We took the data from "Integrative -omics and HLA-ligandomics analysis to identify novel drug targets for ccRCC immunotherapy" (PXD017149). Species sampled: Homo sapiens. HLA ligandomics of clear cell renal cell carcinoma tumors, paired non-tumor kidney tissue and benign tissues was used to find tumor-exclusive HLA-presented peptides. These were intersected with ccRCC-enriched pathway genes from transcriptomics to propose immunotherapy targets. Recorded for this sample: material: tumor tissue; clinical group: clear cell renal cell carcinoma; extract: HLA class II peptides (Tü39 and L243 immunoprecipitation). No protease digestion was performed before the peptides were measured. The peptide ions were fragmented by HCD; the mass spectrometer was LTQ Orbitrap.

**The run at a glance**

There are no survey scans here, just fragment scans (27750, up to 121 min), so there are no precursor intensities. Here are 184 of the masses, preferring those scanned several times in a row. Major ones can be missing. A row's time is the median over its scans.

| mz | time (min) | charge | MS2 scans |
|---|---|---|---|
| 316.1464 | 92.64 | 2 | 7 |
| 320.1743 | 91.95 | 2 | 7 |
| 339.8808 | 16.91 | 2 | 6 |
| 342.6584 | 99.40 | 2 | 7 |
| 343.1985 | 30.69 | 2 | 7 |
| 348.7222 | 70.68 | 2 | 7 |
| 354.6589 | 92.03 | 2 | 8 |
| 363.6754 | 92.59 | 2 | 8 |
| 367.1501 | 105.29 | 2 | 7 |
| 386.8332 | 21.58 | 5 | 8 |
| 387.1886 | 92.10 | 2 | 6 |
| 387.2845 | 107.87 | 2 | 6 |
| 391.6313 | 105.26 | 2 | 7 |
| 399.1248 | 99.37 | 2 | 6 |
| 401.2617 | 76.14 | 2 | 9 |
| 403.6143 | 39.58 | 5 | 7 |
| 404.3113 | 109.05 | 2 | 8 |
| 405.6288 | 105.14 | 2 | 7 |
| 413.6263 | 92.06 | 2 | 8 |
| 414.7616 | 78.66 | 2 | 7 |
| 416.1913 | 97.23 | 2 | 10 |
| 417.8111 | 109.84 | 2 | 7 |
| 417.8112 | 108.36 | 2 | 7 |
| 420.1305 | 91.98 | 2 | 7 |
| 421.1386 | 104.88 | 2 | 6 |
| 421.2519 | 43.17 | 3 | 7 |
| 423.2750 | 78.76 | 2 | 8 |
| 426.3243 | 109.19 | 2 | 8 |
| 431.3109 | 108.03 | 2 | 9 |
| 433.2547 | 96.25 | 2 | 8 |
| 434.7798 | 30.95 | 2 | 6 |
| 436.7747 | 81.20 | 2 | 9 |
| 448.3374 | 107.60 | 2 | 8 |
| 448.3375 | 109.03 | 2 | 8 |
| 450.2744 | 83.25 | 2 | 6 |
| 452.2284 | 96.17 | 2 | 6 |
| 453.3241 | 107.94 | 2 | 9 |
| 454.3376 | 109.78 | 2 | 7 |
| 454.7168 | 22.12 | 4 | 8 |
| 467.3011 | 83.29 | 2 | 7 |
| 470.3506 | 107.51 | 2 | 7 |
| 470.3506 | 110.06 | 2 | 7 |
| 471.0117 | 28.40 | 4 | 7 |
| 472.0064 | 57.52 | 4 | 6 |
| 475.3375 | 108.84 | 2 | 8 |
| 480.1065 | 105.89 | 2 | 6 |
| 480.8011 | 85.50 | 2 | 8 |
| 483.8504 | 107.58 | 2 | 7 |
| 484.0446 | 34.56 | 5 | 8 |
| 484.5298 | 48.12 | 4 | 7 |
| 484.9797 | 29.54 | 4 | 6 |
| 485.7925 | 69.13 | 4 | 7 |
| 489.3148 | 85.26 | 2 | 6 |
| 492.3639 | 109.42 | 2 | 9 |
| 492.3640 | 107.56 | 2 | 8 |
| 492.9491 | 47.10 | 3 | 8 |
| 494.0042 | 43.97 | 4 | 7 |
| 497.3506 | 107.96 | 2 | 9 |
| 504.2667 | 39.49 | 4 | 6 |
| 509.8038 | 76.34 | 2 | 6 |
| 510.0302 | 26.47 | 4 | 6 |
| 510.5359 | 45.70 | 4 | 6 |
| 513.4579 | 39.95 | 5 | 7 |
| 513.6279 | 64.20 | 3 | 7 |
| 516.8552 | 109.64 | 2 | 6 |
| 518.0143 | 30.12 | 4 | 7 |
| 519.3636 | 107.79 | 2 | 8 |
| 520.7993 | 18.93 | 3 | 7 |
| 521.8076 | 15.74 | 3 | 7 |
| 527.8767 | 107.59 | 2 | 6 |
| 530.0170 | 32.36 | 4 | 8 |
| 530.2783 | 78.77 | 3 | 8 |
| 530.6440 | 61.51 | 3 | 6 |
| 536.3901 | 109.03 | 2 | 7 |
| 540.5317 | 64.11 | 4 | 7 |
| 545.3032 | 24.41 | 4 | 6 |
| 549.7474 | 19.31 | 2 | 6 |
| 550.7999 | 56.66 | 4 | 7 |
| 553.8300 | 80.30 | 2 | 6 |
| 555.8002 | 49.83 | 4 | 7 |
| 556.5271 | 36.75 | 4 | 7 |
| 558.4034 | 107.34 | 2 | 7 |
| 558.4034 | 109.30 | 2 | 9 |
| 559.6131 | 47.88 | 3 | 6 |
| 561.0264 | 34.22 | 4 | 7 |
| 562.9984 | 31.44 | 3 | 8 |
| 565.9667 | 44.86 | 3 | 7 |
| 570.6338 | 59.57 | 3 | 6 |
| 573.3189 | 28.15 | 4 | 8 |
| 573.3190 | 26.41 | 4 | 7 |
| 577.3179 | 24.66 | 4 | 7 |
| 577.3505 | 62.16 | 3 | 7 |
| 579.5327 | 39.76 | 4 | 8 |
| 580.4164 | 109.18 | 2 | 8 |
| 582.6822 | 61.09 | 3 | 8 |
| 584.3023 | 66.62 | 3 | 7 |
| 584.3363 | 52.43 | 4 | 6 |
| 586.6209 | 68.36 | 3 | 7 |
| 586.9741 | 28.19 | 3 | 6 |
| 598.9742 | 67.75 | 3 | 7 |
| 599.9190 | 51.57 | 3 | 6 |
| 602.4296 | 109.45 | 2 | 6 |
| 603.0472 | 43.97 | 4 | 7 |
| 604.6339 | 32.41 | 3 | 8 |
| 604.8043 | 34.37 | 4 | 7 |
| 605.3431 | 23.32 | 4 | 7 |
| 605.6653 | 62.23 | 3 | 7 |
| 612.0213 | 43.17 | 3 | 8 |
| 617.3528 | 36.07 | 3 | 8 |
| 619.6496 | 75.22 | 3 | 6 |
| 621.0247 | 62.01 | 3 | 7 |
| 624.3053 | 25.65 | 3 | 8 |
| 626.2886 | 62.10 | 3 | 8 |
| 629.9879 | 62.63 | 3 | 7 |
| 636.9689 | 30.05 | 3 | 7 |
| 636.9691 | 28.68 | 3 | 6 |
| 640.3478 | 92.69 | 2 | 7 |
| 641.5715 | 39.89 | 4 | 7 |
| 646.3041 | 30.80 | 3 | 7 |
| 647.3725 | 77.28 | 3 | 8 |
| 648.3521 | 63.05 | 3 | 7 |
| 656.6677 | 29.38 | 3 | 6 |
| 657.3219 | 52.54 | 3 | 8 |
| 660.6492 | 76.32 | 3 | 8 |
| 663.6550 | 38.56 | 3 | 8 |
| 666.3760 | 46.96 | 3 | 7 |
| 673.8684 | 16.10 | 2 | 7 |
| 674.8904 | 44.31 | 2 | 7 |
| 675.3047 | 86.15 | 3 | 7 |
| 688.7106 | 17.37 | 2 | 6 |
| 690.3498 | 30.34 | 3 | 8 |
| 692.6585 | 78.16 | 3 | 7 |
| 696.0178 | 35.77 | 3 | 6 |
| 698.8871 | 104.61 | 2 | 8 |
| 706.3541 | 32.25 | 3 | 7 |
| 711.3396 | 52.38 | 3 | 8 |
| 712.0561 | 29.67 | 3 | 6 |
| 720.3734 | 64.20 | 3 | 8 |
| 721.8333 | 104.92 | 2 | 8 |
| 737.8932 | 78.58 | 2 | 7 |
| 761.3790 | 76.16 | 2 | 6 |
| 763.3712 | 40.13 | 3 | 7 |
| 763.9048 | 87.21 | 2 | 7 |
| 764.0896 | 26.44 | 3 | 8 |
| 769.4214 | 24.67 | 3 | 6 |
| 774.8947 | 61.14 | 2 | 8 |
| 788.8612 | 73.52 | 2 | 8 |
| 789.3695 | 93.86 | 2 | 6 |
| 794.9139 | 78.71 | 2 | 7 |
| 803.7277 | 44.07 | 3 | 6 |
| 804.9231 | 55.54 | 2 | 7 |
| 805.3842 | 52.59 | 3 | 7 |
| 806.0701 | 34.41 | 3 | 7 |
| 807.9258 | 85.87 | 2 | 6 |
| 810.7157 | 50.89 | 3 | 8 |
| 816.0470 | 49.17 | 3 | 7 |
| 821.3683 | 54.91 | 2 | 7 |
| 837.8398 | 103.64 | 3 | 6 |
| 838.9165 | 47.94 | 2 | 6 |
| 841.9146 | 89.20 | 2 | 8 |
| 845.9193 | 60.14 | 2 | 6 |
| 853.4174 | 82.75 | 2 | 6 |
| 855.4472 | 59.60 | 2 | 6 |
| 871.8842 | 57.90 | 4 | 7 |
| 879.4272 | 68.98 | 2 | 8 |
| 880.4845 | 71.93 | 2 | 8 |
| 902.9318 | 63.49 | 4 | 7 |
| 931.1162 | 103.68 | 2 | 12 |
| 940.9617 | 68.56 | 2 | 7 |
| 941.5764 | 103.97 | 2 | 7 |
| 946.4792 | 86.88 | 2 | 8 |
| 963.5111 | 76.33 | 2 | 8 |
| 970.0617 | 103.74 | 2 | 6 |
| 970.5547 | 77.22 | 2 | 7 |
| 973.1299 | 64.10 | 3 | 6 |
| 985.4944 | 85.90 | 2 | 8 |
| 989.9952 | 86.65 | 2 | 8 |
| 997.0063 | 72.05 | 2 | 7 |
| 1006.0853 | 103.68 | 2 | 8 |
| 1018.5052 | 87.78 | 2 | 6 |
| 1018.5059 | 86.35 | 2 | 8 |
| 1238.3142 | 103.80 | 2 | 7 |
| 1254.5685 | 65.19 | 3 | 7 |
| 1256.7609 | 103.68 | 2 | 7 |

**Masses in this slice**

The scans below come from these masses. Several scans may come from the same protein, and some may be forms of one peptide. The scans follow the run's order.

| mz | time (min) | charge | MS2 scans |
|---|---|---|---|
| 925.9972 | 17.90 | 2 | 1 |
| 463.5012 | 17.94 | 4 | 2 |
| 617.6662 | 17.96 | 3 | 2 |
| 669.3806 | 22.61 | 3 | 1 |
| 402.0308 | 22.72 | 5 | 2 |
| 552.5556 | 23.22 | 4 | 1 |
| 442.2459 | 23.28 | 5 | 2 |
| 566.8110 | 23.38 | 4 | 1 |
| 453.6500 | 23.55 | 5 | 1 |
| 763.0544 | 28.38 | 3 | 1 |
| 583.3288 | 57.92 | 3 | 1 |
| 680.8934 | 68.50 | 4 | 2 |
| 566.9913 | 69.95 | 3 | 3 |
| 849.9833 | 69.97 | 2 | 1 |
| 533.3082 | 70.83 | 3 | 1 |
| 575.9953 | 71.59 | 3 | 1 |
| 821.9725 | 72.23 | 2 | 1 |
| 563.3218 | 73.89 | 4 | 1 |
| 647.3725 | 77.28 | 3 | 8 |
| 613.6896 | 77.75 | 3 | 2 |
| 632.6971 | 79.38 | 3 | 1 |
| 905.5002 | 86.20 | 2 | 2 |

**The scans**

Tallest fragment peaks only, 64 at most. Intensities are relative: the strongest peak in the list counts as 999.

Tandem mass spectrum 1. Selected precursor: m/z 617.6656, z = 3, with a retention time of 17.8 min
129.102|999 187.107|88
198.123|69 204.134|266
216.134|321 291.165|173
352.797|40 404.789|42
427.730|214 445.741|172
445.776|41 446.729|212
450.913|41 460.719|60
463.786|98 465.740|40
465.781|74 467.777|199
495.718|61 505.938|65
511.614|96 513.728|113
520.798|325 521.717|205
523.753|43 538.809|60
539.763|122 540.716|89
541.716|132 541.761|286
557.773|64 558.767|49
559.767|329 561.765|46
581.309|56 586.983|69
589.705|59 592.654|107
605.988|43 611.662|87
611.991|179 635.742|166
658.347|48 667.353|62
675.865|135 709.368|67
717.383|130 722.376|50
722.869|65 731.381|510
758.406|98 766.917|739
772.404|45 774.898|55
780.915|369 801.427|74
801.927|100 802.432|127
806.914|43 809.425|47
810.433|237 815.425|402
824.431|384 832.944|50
Hits:
1. NSNRYERLKATQVSKG - 0.90
Fragment ions: y2 +KG at 204.134; y3 +S at 291.165; b7^2 at 460.719; b9^2 +LK at 581.309; b11^2 +AT at 667.353; b12^2 +Q at 731.381; b13^2 +V at 780.915; b14^2 +S at 824.431; y2-NH3 at 187.107; b11-H2O^2 at 658.347; b12-H2O^2 at 722.376; b12-NH3^2 at 722.869; b13-NH3^2 at 772.404; b14-H2O^2 at 815.425; precursor-H2O^3 at 611.662; precursor-NH3^3 at 611.991

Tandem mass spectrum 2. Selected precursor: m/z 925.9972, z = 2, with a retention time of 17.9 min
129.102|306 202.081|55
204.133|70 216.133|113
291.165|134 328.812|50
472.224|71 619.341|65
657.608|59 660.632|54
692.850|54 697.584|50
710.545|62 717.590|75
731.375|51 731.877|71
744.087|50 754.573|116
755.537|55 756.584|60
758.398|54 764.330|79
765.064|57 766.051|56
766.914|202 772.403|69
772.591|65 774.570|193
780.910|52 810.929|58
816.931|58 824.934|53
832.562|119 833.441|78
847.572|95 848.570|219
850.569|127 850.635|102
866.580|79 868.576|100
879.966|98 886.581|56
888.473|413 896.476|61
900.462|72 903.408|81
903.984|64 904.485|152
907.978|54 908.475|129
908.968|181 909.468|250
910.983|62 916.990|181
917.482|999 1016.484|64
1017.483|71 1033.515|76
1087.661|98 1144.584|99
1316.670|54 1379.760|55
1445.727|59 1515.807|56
Same neutral mass as scan 1, at another charge and at about the same time. The peaks in common include scan 1's b12^2, b13^2, y2 and y3.
Hits:
1. NSNRYERLKATQVSKG - 0.99
Fragment ions: y2 +KG at 204.133; y3 +S at 291.165; y6 +TQV at 619.341; y10 at 1087.661; y12 +YE at 1379.760; b2 +NS at 202.081; b4 +NR at 472.224; b6 +YE at 764.330; b8 +RL at 1033.515; b12^2 at 731.375; b13^2 +V at 780.910; b15^2 +SK at 888.473; y14-NH3^2 at 816.931; b7-NH3 at 903.408; b8-NH3 at 1016.484; b9-NH3 at 1144.584; b11-NH3 at 1316.670; b13-NH3^2 at 772.403; b15-NH3^2 at 879.966; precursor-H2O^2 at 916.990; precursor-NH3^2 at 917.482; internal SK at 216.133; b12^2 iso1 at 731.877; b8-NH3 iso1 at 1017.483

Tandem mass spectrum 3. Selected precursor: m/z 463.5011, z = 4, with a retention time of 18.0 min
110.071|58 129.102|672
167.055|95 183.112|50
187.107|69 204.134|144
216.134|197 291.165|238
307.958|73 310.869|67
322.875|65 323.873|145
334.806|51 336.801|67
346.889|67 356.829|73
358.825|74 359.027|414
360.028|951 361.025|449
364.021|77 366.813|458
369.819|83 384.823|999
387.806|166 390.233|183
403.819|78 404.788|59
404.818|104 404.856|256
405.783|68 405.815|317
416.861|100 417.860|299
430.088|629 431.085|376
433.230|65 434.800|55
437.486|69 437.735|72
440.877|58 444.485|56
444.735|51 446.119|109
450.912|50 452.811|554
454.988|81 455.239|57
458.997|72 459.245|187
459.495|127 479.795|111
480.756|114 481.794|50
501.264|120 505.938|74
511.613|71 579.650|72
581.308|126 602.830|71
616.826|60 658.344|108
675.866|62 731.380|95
Same neutral mass as scan 1, at another charge and at about the same time. Recurring here: scan 1's b9^2, b12^2, y2 and y3.
Hits:
1. NSNRYERLKATQVSKG - 0.90
Fragment ions: y2 +KG at 204.134; y3 +S at 291.165; y4 +V at 390.233; y15^3 at 579.650; b9^2 at 581.308; b10^2 +A at 616.826; b12^2 +TQ at 731.380; y2-NH3 at 187.107; y5-NH3 at 501.264; b11-H2O^2 at 658.344; precursor-H2O^4 at 458.997; precursor-NH3^4 at 459.245; precursor-NH3^4 iso1 at 459.495

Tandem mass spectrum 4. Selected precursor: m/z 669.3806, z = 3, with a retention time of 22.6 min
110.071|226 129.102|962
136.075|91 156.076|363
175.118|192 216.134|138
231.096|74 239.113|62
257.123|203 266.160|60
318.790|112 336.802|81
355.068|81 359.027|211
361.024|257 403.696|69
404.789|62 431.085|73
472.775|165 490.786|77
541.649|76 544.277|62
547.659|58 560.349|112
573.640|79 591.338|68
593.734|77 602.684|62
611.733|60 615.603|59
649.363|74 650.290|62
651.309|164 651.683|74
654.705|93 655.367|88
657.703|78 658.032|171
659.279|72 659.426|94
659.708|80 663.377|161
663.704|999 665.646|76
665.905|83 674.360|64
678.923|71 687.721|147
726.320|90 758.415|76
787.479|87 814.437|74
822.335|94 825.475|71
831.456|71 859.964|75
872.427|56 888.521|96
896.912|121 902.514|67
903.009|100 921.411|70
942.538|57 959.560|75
Hits:
1. SNRYERLKATQVSKGIR - 0.99
Fragment ions: y1 +R at 175.118; y5 at 560.349; y6 +V at 659.426; y7 +Q at 787.479; y8 +T at 888.521; y9 +A at 959.560; y12^2 +RLK at 678.923; b5 at 650.290; b6^2 +R at 403.696; b11^2 at 674.360; b14^2 +VSK at 831.456; b15^2 +G at 859.964; y9-NH3 at 942.538; precursor-H2O^3 at 663.377; precursor-NH3^3 at 663.704; Imm-Y at 136.075

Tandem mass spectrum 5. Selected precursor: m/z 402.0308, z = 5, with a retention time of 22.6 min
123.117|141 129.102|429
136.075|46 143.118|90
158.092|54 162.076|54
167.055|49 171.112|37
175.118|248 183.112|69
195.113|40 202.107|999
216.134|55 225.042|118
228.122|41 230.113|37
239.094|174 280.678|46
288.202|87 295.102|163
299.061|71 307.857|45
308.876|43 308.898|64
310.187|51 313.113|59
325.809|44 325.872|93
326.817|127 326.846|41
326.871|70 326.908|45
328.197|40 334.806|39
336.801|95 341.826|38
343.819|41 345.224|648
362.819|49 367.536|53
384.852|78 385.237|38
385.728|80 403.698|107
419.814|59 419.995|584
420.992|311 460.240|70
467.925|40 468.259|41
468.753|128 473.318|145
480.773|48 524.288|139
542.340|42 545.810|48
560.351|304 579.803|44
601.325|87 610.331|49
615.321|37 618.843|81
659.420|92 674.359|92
The same neutral mass as scan 4, in a different charge state and at about the same time. Shared peaks include that scan's b6^2, b11^2, y1, y5 and y6.
Hits:
1. SNRYERLKATQVSKGIR - 0.99
Fragment ions: y1 +R at 175.118; y2 +I at 288.202; y3 +G at 345.224; y4 +K at 473.318; y5 +S at 560.351; y5^2 at 280.678; y6 +V at 659.420; b6^2 at 403.698; b7^2 +L at 460.240; b8^2 +K at 524.288; b10^2 +AT at 610.331; b11^2 +Q at 674.359; y1-NH3 at 158.092; y3-NH3 at 328.197; y5-H2O at 542.340; y7-H2O^2 at 385.237; y7-NH3^2 at 385.728; b10-H2O^2 at 601.325; Imm-Y at 136.075

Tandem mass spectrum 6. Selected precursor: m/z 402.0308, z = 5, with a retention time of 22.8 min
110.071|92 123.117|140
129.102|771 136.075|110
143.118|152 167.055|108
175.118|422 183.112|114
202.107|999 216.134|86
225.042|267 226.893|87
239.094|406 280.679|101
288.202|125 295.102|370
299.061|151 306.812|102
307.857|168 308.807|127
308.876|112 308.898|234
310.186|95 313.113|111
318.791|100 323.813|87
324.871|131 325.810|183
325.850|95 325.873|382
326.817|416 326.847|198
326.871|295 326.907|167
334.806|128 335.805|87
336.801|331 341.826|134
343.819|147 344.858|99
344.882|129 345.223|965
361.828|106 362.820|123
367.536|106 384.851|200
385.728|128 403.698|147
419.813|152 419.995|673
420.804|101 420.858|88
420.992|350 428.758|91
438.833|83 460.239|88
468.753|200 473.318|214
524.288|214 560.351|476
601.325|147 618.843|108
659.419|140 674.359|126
Same precursor as scan 5 and at about the same time. Shared peaks include that scan's b11^2, y1, y2, y3, y4, y5, y5^2 and y6.
Hits:
1. SNRYERLKATQVSKGIR - 0.99
Fragment ions: y1 +R at 175.118; y2 +I at 288.202; y3 +G at 345.223; y4 +K at 473.318; y5 +S at 560.351; y5^2 at 280.679; y6 +V at 659.419; b6^2 at 403.698; b7^2 +L at 460.239; b8^2 +K at 524.288; b11^2 +ATQ at 674.359; y7-NH3^2 at 385.728; b10-H2O^2 at 601.325; Imm-Y at 136.075

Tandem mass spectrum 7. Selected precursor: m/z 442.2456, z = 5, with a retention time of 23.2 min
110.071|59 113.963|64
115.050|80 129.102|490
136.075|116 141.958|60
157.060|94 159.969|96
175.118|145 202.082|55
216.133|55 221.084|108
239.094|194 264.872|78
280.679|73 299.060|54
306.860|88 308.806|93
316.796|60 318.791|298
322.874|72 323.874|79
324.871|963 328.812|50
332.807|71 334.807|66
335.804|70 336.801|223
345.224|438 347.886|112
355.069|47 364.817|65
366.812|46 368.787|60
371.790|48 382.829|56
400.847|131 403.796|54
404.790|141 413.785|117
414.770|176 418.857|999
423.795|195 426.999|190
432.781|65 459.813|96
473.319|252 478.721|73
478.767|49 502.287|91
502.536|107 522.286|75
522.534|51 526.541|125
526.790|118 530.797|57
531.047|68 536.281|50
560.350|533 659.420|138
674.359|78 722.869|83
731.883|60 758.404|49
Relative to scan 4, the neutral mass is about 201.07 Da heavier. Shared peaks include scan 4's y1, y5 and y6.
Hits:
1. SNSNRYERLKATQVSKGIR - 0.90
Fragment ions: y1 +R at 175.118; y3 +GI at 345.224; y4 +K at 473.319; y5 +S at 560.350; y5^2 at 280.679; y6 +V at 659.420; b2 +SN at 202.082; Imm-Y at 136.075

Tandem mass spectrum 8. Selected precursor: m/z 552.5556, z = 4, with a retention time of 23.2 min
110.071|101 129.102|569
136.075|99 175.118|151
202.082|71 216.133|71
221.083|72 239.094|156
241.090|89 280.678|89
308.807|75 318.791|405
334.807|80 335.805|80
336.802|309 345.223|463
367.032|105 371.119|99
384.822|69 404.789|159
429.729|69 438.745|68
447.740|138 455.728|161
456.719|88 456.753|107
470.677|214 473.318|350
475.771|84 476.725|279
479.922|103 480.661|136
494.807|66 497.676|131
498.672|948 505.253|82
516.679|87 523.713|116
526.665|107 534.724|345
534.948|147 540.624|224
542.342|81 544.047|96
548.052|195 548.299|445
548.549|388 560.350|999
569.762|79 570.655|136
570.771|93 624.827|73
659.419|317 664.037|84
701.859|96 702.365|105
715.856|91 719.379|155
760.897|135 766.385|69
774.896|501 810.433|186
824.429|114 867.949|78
The same neutral mass as scan 7, in a different charge state and at about the same time. The peaks in common include that scan's b2, y1, y3, y4, y5, y5^2 and y6.
Hits:
1. SNSNRYERLKATQVSKGIR - 0.90
Fragment ions: y1 +R at 175.118; y3 +GI at 345.223; y4 +K at 473.318; y5 +S at 560.350; y5^2 at 280.678; y6 +V at 659.419; b2 +SN at 202.082; b10^2 at 624.827; b13^2 +ATQ at 774.896; b14^2 +V at 824.429; b15^2 +S at 867.949; y5-H2O at 542.342; b12-H2O^2 at 701.859; b13-NH3^2 at 766.385; precursor-H2O^4 at 548.052; precursor-NH3^4 at 548.299; Imm-Y at 136.075; precursor-NH3^4 iso1 at 548.549; b12-H2O^2 iso1 at 702.365

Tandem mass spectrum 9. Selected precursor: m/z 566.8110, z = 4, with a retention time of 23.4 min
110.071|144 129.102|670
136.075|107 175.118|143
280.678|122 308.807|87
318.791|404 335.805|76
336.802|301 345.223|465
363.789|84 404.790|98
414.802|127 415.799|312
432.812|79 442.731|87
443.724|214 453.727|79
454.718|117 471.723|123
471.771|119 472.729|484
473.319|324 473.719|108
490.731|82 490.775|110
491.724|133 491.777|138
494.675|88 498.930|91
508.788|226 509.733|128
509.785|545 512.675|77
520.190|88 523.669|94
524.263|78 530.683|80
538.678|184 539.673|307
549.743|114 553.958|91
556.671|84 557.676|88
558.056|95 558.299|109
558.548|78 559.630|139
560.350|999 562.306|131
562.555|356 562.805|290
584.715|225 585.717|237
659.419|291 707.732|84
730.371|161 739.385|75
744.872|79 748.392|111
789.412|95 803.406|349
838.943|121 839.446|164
Relative to scan 8, the neutral mass is about 57.02 Da heavier. Shared peaks include scan 8's y1, y3, y4, y5, y5^2 and y6. Shifted by that mass, divided by the ion's charge: scan 8's b13^2 to 803.406 (b14^2 here).
Hits:
1. GSNSNRYERLKATQVSKGIR - 0.90
Fragment ions: y1 +R at 175.118; y3 +GI at 345.223; y4 +K at 473.319; y5 +S at 560.350; y5^2 at 280.678; y6 +V at 659.419; b14^2 at 803.406; y9-NH3^2 at 471.771; b13-H2O^2 at 730.371; precursor-H2O^4 at 562.306; precursor-NH3^4 at 562.555; Imm-Y at 136.075; precursor-NH3^4 iso1 at 562.805

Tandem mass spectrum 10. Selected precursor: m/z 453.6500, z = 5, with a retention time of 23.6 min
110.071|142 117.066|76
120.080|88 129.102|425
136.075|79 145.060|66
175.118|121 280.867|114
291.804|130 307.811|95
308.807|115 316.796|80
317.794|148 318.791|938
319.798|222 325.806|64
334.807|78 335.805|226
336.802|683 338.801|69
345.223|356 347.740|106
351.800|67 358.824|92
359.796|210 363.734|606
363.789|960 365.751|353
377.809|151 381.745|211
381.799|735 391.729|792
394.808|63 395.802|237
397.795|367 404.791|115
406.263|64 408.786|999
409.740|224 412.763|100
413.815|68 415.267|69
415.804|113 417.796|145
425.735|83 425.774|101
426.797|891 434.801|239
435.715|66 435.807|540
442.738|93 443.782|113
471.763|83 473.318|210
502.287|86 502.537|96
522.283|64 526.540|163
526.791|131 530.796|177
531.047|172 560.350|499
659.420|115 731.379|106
The same neutral mass as scan 9, in a different charge state and at about the same time. Recurring here: that scan's y1, y3, y4, y5 and y6.
Hits:
1. GSNSNRYERLKATQVSKGIR - 0.90
Fragment ions: y1 +R at 175.118; y3 +GI at 345.223; y4 +K at 473.318; y5 +S at 560.350; y6 +V at 659.420; b2 +GS at 145.060; a2 at 117.066; Imm-Y at 136.075

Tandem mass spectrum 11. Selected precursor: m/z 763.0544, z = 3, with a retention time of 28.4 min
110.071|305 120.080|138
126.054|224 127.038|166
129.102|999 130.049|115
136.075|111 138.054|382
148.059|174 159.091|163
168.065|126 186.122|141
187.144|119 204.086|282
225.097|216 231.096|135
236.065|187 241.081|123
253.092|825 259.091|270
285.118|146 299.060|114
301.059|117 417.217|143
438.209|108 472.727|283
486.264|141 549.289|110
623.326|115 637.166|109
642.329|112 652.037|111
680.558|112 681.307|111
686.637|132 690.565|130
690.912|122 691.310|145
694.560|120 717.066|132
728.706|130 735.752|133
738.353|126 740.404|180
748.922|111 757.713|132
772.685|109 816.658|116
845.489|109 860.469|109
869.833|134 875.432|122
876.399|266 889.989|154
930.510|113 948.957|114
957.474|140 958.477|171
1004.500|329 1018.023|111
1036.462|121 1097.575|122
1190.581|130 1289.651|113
Hits:
1. DHGKDGKIFVWKGKQANTEE - 0.90
Fragment ions: y1 +E at 148.059; y8 at 876.399; y9 +K at 1004.500; y10 +W at 1190.581; y11 +V at 1289.651; y18^2 at 1018.023; b2 +DH at 253.092; b4 +GK at 438.209; b7 +DGK at 738.353; b10 +IFV at 1097.575; b10^2 at 549.289; b11^2 +W at 642.329; y1-H2O at 130.049; y2-H2O at 259.091; b8-H2O^2 at 417.217; a2 at 225.097; Imm-H at 110.071; Imm-F at 120.080; Imm-W at 159.091

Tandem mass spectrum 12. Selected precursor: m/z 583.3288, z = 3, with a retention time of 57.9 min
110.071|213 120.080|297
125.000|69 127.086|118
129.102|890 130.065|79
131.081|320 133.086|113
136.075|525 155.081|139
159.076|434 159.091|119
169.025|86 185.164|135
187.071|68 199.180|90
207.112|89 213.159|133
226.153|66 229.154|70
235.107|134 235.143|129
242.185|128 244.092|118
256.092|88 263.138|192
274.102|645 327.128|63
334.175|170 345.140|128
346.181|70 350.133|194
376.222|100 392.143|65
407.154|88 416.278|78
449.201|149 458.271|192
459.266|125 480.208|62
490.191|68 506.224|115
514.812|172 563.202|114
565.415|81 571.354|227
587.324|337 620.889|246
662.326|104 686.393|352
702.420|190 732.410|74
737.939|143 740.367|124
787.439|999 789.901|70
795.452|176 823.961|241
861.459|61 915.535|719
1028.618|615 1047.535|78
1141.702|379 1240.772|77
Hits:
1. TGDAYVILKTVQLRNG - 0.99
Fragment ions: y3 +RNG at 346.181; y4 +L at 459.266; y5 +Q at 587.324; y6 +V at 686.393; y7 +T at 787.439; y8 +K at 915.535; y8^2 at 458.271; y9 +L at 1028.618; y9^2 at 514.812; y10 +I at 1141.702; y10^2 at 571.354; y11 +V at 1240.772; y11^2 at 620.889; y12^2 +Y at 702.420; y13^2 +A at 737.939; y14^2 +D at 795.452; y15^2 +G at 823.961; b2 +TG at 159.076; b3 +D at 274.102; b4 +A at 345.140; b3-H2O at 256.092; b4-H2O at 327.128; b5-H2O at 490.191; a2 at 131.081; internal VI-CO at 185.164; internal DA at 187.071; internal AY-CO at 207.112; internal VI at 213.159; internal AY at 235.107; internal YV-CO at 235.143; internal LK at 242.185; internal GDA at 244.092; internal YV at 263.138; internal AYV at 334.175; internal DAY at 350.133; internal YVI at 376.222; internal GDAY at 407.154; internal DAYV at 449.201; Imm-Y at 136.075

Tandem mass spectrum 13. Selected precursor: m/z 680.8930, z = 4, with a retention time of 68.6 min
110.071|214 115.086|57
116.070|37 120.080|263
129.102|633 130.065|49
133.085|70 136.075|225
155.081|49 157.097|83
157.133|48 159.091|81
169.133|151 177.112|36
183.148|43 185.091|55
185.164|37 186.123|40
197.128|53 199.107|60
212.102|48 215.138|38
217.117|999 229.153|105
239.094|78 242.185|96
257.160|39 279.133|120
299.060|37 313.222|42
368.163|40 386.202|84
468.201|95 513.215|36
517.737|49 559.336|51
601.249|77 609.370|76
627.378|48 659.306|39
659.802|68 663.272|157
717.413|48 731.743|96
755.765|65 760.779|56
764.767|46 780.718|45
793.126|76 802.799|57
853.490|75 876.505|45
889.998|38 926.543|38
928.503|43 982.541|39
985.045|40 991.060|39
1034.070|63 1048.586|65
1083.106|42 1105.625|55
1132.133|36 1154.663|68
Hits:
1. LKAGKEPGLQIWRVEKFDLVPVPT - 0.90
Fragment ions: y2 +PT at 217.117; b2 +LK at 242.185; b3 +A at 313.222; b6 +GKE at 627.378; b15^2 at 853.490; b17^2 +KF at 991.060; b18^2 +D at 1048.586; b20^2 +LV at 1154.663; y2-H2O at 199.107; b4-NH3^2 at 177.112; b6-H2O at 609.370; b11-H2O^2 at 559.336; b17-NH3^2 at 982.541; internal KAG at 257.160; internal AGKE at 386.202; Imm-F at 120.080; Imm-W at 159.091

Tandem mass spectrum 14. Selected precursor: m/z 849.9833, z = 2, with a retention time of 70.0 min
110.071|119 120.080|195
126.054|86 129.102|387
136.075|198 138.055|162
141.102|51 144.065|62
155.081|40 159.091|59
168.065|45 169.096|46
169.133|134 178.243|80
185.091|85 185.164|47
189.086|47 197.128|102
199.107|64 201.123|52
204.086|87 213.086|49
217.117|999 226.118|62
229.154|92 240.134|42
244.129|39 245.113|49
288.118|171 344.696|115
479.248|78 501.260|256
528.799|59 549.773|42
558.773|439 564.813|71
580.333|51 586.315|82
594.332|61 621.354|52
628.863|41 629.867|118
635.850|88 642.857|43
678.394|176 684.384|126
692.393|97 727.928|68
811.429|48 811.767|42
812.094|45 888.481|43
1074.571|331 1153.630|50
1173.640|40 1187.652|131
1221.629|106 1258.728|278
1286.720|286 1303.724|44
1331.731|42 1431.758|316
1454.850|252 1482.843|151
Hits:
1. IWRVEKFDLVPVPT - 0.90
Fragment ions: y2 +PT at 217.117; b5 at 684.384; b8 +KFD at 1074.571; b9 +L at 1187.652; b9^2 at 594.332; b10 +V at 1286.720; b11^2 +P at 692.393; b12 +V at 1482.843; y2-H2O at 199.107; a10 at 1258.728; a12 at 1454.850; Imm-F at 120.080; Imm-W at 159.091

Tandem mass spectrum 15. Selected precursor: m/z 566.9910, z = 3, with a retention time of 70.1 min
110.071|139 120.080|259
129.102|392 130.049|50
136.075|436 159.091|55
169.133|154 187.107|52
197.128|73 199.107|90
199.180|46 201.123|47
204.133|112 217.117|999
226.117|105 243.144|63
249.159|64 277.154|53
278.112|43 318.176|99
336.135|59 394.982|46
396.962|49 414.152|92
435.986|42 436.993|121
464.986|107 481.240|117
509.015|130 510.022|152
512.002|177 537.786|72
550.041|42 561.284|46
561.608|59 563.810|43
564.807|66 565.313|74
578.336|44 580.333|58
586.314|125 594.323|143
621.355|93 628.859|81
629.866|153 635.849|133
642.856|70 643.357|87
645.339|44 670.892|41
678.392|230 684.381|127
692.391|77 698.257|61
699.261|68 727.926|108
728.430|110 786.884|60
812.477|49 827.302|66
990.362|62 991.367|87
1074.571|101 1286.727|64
The same neutral mass as scan 14, in a different charge state and at about the same time. Shared peaks include that scan's b5, b8, b9^2, b10, b11^2 and y2.
Hits:
1. IWRVEKFDLVPVPT - 0.99
Fragment ions: y2 +PT at 217.117; b5 at 684.381; b6 +K at 812.477; b8 +FD at 1074.571; b8^2 at 537.786; b9^2 +L at 594.323; b10 +V at 1286.727; b11^2 +P at 692.391; y2-H2O at 199.107; y10-H2O^2 at 563.810; Imm-F at 120.080; Imm-W at 159.091

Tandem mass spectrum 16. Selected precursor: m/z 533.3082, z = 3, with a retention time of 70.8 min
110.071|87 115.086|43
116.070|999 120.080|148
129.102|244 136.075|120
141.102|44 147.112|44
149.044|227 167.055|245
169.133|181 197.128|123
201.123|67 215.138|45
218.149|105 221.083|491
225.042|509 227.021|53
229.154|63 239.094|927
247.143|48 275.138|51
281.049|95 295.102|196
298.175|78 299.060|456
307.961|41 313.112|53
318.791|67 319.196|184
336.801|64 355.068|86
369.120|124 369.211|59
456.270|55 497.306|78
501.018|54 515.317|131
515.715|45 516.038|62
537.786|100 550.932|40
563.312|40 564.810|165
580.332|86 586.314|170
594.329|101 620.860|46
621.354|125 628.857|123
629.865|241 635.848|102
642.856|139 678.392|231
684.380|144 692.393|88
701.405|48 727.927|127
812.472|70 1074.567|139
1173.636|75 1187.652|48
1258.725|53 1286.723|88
Compared with scan 15, the neutral mass is about 101.05 Da lighter. The peaks in common include that scan's b5, b6, b8, b8^2, b9^2, b10 and b11^2. Shifted by that mass: that scan's y2 to 116.070 (y1 here).
Hits:
1. IWRVEKFDLVPVP - 0.99
Fragment ions: y1 +P at 116.070; y2 +V at 215.138; b3 +IWR at 456.270; b5 +VE at 684.380; b6 +K at 812.472; b8 +FD at 1074.567; b8^2 at 537.786; b9 +L at 1187.652; b9^2 at 594.329; b10 +V at 1286.723; b11^2 +P at 692.393; y2-H2O at 197.128; y6-H2O at 621.354; y10-NH3^2 at 563.312; a10 at 1258.725; Imm-F at 120.080

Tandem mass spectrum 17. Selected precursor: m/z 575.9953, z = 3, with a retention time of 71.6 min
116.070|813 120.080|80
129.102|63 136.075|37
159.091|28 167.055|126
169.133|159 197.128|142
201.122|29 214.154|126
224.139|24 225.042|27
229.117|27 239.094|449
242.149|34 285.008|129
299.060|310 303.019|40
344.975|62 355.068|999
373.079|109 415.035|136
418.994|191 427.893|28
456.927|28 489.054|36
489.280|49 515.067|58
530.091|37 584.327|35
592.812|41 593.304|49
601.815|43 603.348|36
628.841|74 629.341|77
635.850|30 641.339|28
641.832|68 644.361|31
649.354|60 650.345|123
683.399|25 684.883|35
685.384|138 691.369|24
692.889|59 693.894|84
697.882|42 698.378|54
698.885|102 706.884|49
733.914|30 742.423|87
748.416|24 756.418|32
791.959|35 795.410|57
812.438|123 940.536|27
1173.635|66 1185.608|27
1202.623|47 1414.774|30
Compared with scan 16, the neutral mass is about 128.06 Da heavier. The peaks in common include that scan's y1. Moved by the same mass, divided by the ion's charge: scan 16's b3 to 584.327 (b4 here), b5 to 812.438 (b6 here), b6 to 940.536 (b7 here), b8 to 1202.623 (b9 here), b8^2 to 601.815 (b9^2 here).
Hits:
1. QIWRVEKFDLVPVP - 0.99
Fragment ions: y1 +P at 116.070; b2 +QI at 242.149; b4 +WR at 584.327; b5 +V at 683.399; b6 +E at 812.438; b7 +K at 940.536; b9 +FD at 1202.623; b9^2 at 601.815; b11 +LV at 1414.774; b12^2 +P at 756.418; y2-H2O at 197.128; y12-H2O^2 at 733.914; b2-H2O at 224.139; b6-NH3 at 795.410; b9-NH3 at 1185.608; b9-H2O^2 at 592.812; b9-NH3^2 at 593.304; b10-H2O^2 at 649.354; b11-H2O^2 at 698.885; a2 at 214.154; Imm-F at 120.080; Imm-W at 159.091

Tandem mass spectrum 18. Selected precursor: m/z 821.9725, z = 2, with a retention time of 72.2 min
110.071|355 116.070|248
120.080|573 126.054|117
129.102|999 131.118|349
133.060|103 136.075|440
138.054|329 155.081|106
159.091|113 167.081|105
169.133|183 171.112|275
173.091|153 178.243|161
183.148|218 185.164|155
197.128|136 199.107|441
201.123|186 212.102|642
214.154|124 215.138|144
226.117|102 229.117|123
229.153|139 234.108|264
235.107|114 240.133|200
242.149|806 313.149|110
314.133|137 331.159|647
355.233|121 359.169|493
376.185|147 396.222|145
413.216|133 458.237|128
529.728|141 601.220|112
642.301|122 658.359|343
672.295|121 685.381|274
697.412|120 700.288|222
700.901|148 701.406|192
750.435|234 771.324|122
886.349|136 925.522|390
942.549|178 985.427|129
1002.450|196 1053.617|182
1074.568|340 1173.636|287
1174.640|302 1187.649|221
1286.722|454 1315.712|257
Hits:
1. LQIWRVEKFDLVP - 0.99
Fragment ions: y1 +P at 116.070; y2 +V at 215.138; b2 +LQ at 242.149; b3 +I at 355.233; b5 +WR at 697.412; b7 +VE at 925.522; b8 +K at 1053.617; b10 +FD at 1315.712; b10^2 at 658.359; y2-H2O at 197.128; a2 at 214.154; internal FDL at 376.185; Imm-F at 120.080; Imm-W at 159.091

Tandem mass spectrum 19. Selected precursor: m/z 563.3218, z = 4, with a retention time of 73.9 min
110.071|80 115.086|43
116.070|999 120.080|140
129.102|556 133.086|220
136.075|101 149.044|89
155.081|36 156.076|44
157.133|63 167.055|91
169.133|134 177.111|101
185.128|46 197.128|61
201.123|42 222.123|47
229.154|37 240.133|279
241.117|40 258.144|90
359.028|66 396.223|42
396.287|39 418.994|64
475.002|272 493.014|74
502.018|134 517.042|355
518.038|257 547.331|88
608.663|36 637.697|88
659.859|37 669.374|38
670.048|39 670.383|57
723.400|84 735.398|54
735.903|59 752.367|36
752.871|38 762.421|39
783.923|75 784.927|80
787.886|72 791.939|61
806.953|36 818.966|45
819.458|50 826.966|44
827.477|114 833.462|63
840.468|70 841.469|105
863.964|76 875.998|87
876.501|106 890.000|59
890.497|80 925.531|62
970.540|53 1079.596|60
Hits:
1. KEPGLQIWRVEKFDLVPVP - 0.60
Fragment ions: y1 +P at 116.070; b2 +KE at 258.144; b14^2 at 863.964; y2-H2O at 197.128; b2-H2O at 240.133; b2-NH3 at 241.117; b11-H2O^2 at 659.859; internal PGLQ at 396.223; Imm-F at 120.080

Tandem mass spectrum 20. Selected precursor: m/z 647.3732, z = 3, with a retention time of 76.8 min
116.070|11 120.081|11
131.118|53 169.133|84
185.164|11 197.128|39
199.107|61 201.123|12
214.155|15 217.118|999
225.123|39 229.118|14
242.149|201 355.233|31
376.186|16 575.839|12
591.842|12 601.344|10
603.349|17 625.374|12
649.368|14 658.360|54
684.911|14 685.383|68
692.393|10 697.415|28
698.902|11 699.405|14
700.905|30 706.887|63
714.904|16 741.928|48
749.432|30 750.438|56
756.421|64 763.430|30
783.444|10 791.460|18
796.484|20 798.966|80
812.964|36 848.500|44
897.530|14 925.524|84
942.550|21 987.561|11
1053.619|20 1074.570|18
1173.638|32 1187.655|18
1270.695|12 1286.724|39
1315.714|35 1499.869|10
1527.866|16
Compared with scan 14, the neutral mass is about 241.15 Da heavier. The peaks in common include scan 14's y2. Shifted by that mass, divided by the ion's charge: scan 14's b5 to 925.524 (b7 here), b8 to 1315.714 (b10 here), b9^2 to 714.904 (b11^2 here), b10 to 1527.866 (b12 here), b11^2 to 812.964 (b13^2 here).
Hits:
1. LQIWRVEKFDLVPVPT - 0.99
Fragment ions: y2 +PT at 217.118; b2 +LQ at 242.149; b3 +I at 355.233; b5 +WR at 697.415; b6 +V at 796.484; b7 +E at 925.524; b8 +K at 1053.619; b10 +FD at 1315.714; b10^2 at 658.360; b11^2 +L at 714.904; b12 +V at 1527.866; b13^2 +P at 812.964; y2-H2O at 199.107; b2-NH3 at 225.123; b9-H2O^2 at 591.842; a2 at 214.155; a7 at 897.530; a12 at 1499.869; internal VP-CO at 169.133; internal VP at 197.128; internal VE-CO at 201.123; internal VE at 229.118; internal FDL at 376.186; Imm-F at 120.081

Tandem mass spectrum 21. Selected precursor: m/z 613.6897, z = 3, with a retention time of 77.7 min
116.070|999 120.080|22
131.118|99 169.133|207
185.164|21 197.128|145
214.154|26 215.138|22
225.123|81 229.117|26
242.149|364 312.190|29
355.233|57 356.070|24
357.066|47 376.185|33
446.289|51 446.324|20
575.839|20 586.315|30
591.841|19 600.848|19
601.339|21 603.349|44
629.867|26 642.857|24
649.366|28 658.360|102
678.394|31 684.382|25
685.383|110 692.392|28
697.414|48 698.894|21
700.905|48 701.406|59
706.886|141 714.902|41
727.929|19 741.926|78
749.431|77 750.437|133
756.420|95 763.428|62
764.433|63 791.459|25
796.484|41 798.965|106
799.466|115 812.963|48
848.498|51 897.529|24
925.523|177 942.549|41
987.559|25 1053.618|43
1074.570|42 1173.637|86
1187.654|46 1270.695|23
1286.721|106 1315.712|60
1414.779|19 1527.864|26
Compared with scan 20, the neutral mass is about 101.05 Da lighter. Recurring here: that scan's b6, b7, b8, b10, b10^2, b11^2, b12 and b13^2. Moved by the same mass: scan 20's y2 to 116.070 (y1 here).
Hits:
1. LQIWRVEKFDLVPVP - 0.99
Fragment ions: y1 +P at 116.070; y2 +V at 215.138; y3 +P at 312.190; b2 +LQ at 242.149; b3 +I at 355.233; b5 +WR at 697.414; b6 +V at 796.484; b7 +E at 925.523; b8 +K at 1053.618; b9^2 +F at 600.848; b10 +D at 1315.712; b10^2 at 658.360; b11^2 +L at 714.902; b12 +V at 1527.864; b12^2 at 764.433; b13^2 +P at 812.963; y2-H2O at 197.128; b2-NH3 at 225.123; b9-H2O^2 at 591.841; a2 at 214.154; a7 at 897.529; internal VE at 229.117; internal FDL at 376.185; Imm-F at 120.080

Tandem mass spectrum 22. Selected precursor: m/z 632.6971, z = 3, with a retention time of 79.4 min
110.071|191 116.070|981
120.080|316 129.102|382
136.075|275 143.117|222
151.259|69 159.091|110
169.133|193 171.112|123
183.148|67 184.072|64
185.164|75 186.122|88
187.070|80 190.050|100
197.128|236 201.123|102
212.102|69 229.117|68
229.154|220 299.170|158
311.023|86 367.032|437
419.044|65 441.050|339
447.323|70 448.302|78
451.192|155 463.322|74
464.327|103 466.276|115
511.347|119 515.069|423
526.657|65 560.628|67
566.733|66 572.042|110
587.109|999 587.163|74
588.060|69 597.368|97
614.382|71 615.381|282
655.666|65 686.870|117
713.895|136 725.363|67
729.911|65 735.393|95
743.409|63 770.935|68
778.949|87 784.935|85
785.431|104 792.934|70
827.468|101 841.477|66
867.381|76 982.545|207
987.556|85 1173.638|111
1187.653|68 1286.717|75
Against scan 21, this peptide measures about 57.02 Da heavier. The peaks in common include that scan's y1. Shifted by that mass, divided by the ion's charge: that scan's b2 to 299.170 (b3 here), b7 to 982.545 (b8 here), b10^2 to 686.870 (b11^2 here), b11^2 to 743.409 (b12^2 here), b13^2 to 841.477 (b14^2 here).
Hits:
1. GLQIWRVEKFDLVPVP - 0.99
Fragment ions: y1 +P at 116.070; b2 +GL at 171.112; b3 +Q at 299.170; b8 at 982.545; b11^2 +KFD at 686.870; b12^2 +L at 743.409; b14^2 +VP at 841.477; y2-H2O at 197.128; a2 at 143.117; Imm-F at 120.080; Imm-W at 159.091

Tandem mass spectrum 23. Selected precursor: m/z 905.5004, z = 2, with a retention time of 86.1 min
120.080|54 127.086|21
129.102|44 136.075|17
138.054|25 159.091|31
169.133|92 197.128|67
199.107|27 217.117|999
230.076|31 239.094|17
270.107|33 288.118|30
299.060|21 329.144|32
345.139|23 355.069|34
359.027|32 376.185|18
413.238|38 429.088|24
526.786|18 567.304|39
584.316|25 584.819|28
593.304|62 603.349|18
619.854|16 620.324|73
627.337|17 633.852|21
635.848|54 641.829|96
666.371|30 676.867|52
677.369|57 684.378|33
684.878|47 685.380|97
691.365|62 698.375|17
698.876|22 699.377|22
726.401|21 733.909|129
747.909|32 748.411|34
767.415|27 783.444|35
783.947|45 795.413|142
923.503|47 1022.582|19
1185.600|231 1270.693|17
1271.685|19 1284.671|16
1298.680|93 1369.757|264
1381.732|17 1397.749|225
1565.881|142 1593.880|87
Against scan 14, the neutral mass is about 111.03 Da heavier. Shared peaks include scan 14's y2. Shifted by that mass, divided by the ion's charge: that scan's b5 to 795.413 (b6 here), b8 to 1185.600 (b9 here), b9 to 1298.680 (b10 here), b10 to 1397.749 (b11 here), b11^2 to 747.909 (b12^2 here).
Hits:
1. (pyro)-QIWRVEKFDLVPVPT - 0.99
Fragment ions: y2 +PT at 217.117; y4 +PV at 413.238; b4 at 567.304; b5 +V at 666.371; b6 +E at 795.413; b7 +K at 923.503; b9 +FD at 1185.600; b9^2 at 593.304; b10 +L at 1298.680; b11 +V at 1397.749; b11^2 at 699.377; b12^2 +P at 747.909; b13 +V at 1593.880; y2-H2O at 199.107; b8-H2O^2 at 526.786; a2 at 197.128; a6 at 767.415; a10 at 1270.693; a11 at 1369.757; a13 at 1565.881; internal FDL at 376.185; Imm-F at 120.080; Imm-W at 159.091; b12^2 iso1 at 748.411

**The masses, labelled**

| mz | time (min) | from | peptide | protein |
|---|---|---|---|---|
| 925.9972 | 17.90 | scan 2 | NSNRYERLKATQVSKG | GSN |
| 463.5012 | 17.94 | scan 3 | NSNRYERLKATQVSKG | GSN |
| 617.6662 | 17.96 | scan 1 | NSNRYERLKATQVSKG | GSN |
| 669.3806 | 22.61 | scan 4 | SNRYERLKATQVSKGIR | GSN |
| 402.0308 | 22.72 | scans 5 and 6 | SNRYERLKATQVSKGIR | GSN |
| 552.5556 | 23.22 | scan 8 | SNSNRYERLKATQVSKGIR | GSN |
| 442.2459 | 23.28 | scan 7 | SNSNRYERLKATQVSKGIR | GSN |
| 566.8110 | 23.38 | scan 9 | GSNSNRYERLKATQVSKGIR | GSN |
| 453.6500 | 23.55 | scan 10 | GSNSNRYERLKATQVSKGIR | GSN |
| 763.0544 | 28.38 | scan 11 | DHGKDGKIFVWKGKQANTEE | GSN |
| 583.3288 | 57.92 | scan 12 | TGDAYVILKTVQLRNG | GSN |
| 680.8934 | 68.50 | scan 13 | LKAGKEPGLQIWRVEKFDLVPVPT | GSN |
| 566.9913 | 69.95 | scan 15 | IWRVEKFDLVPVPT | GSN |
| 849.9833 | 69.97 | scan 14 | IWRVEKFDLVPVPT | GSN |
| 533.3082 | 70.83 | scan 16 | IWRVEKFDLVPVP | GSN |
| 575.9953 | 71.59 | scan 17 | QIWRVEKFDLVPVP | GSN |
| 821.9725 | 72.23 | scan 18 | LQIWRVEKFDLVP | GSN |
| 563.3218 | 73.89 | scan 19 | KEPGLQIWRVEKFDLVPVP (uncertain) | GSN, if the peptide is right |
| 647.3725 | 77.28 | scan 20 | LQIWRVEKFDLVPVPT | GSN |
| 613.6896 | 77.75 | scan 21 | LQIWRVEKFDLVPVP | GSN |
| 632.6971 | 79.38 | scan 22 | GLQIWRVEKFDLVPVP | GSN |
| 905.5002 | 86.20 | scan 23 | (pyro)-QIWRVEKFDLVPVPT | GSN |

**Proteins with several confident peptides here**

- Scans 1, 2, 3, 4, 5, 6, 7, 8, 9, 10, 11, 12, 13, 14, 15, 16, 17, 18, 20, 21, 22 and 23: 15 peptides of Gelsolin (GSN, P06396). These scans cover residues 60-83, 91-106, 229-248 and 335-354 of its 782 residues. Scan 19 may belong here too.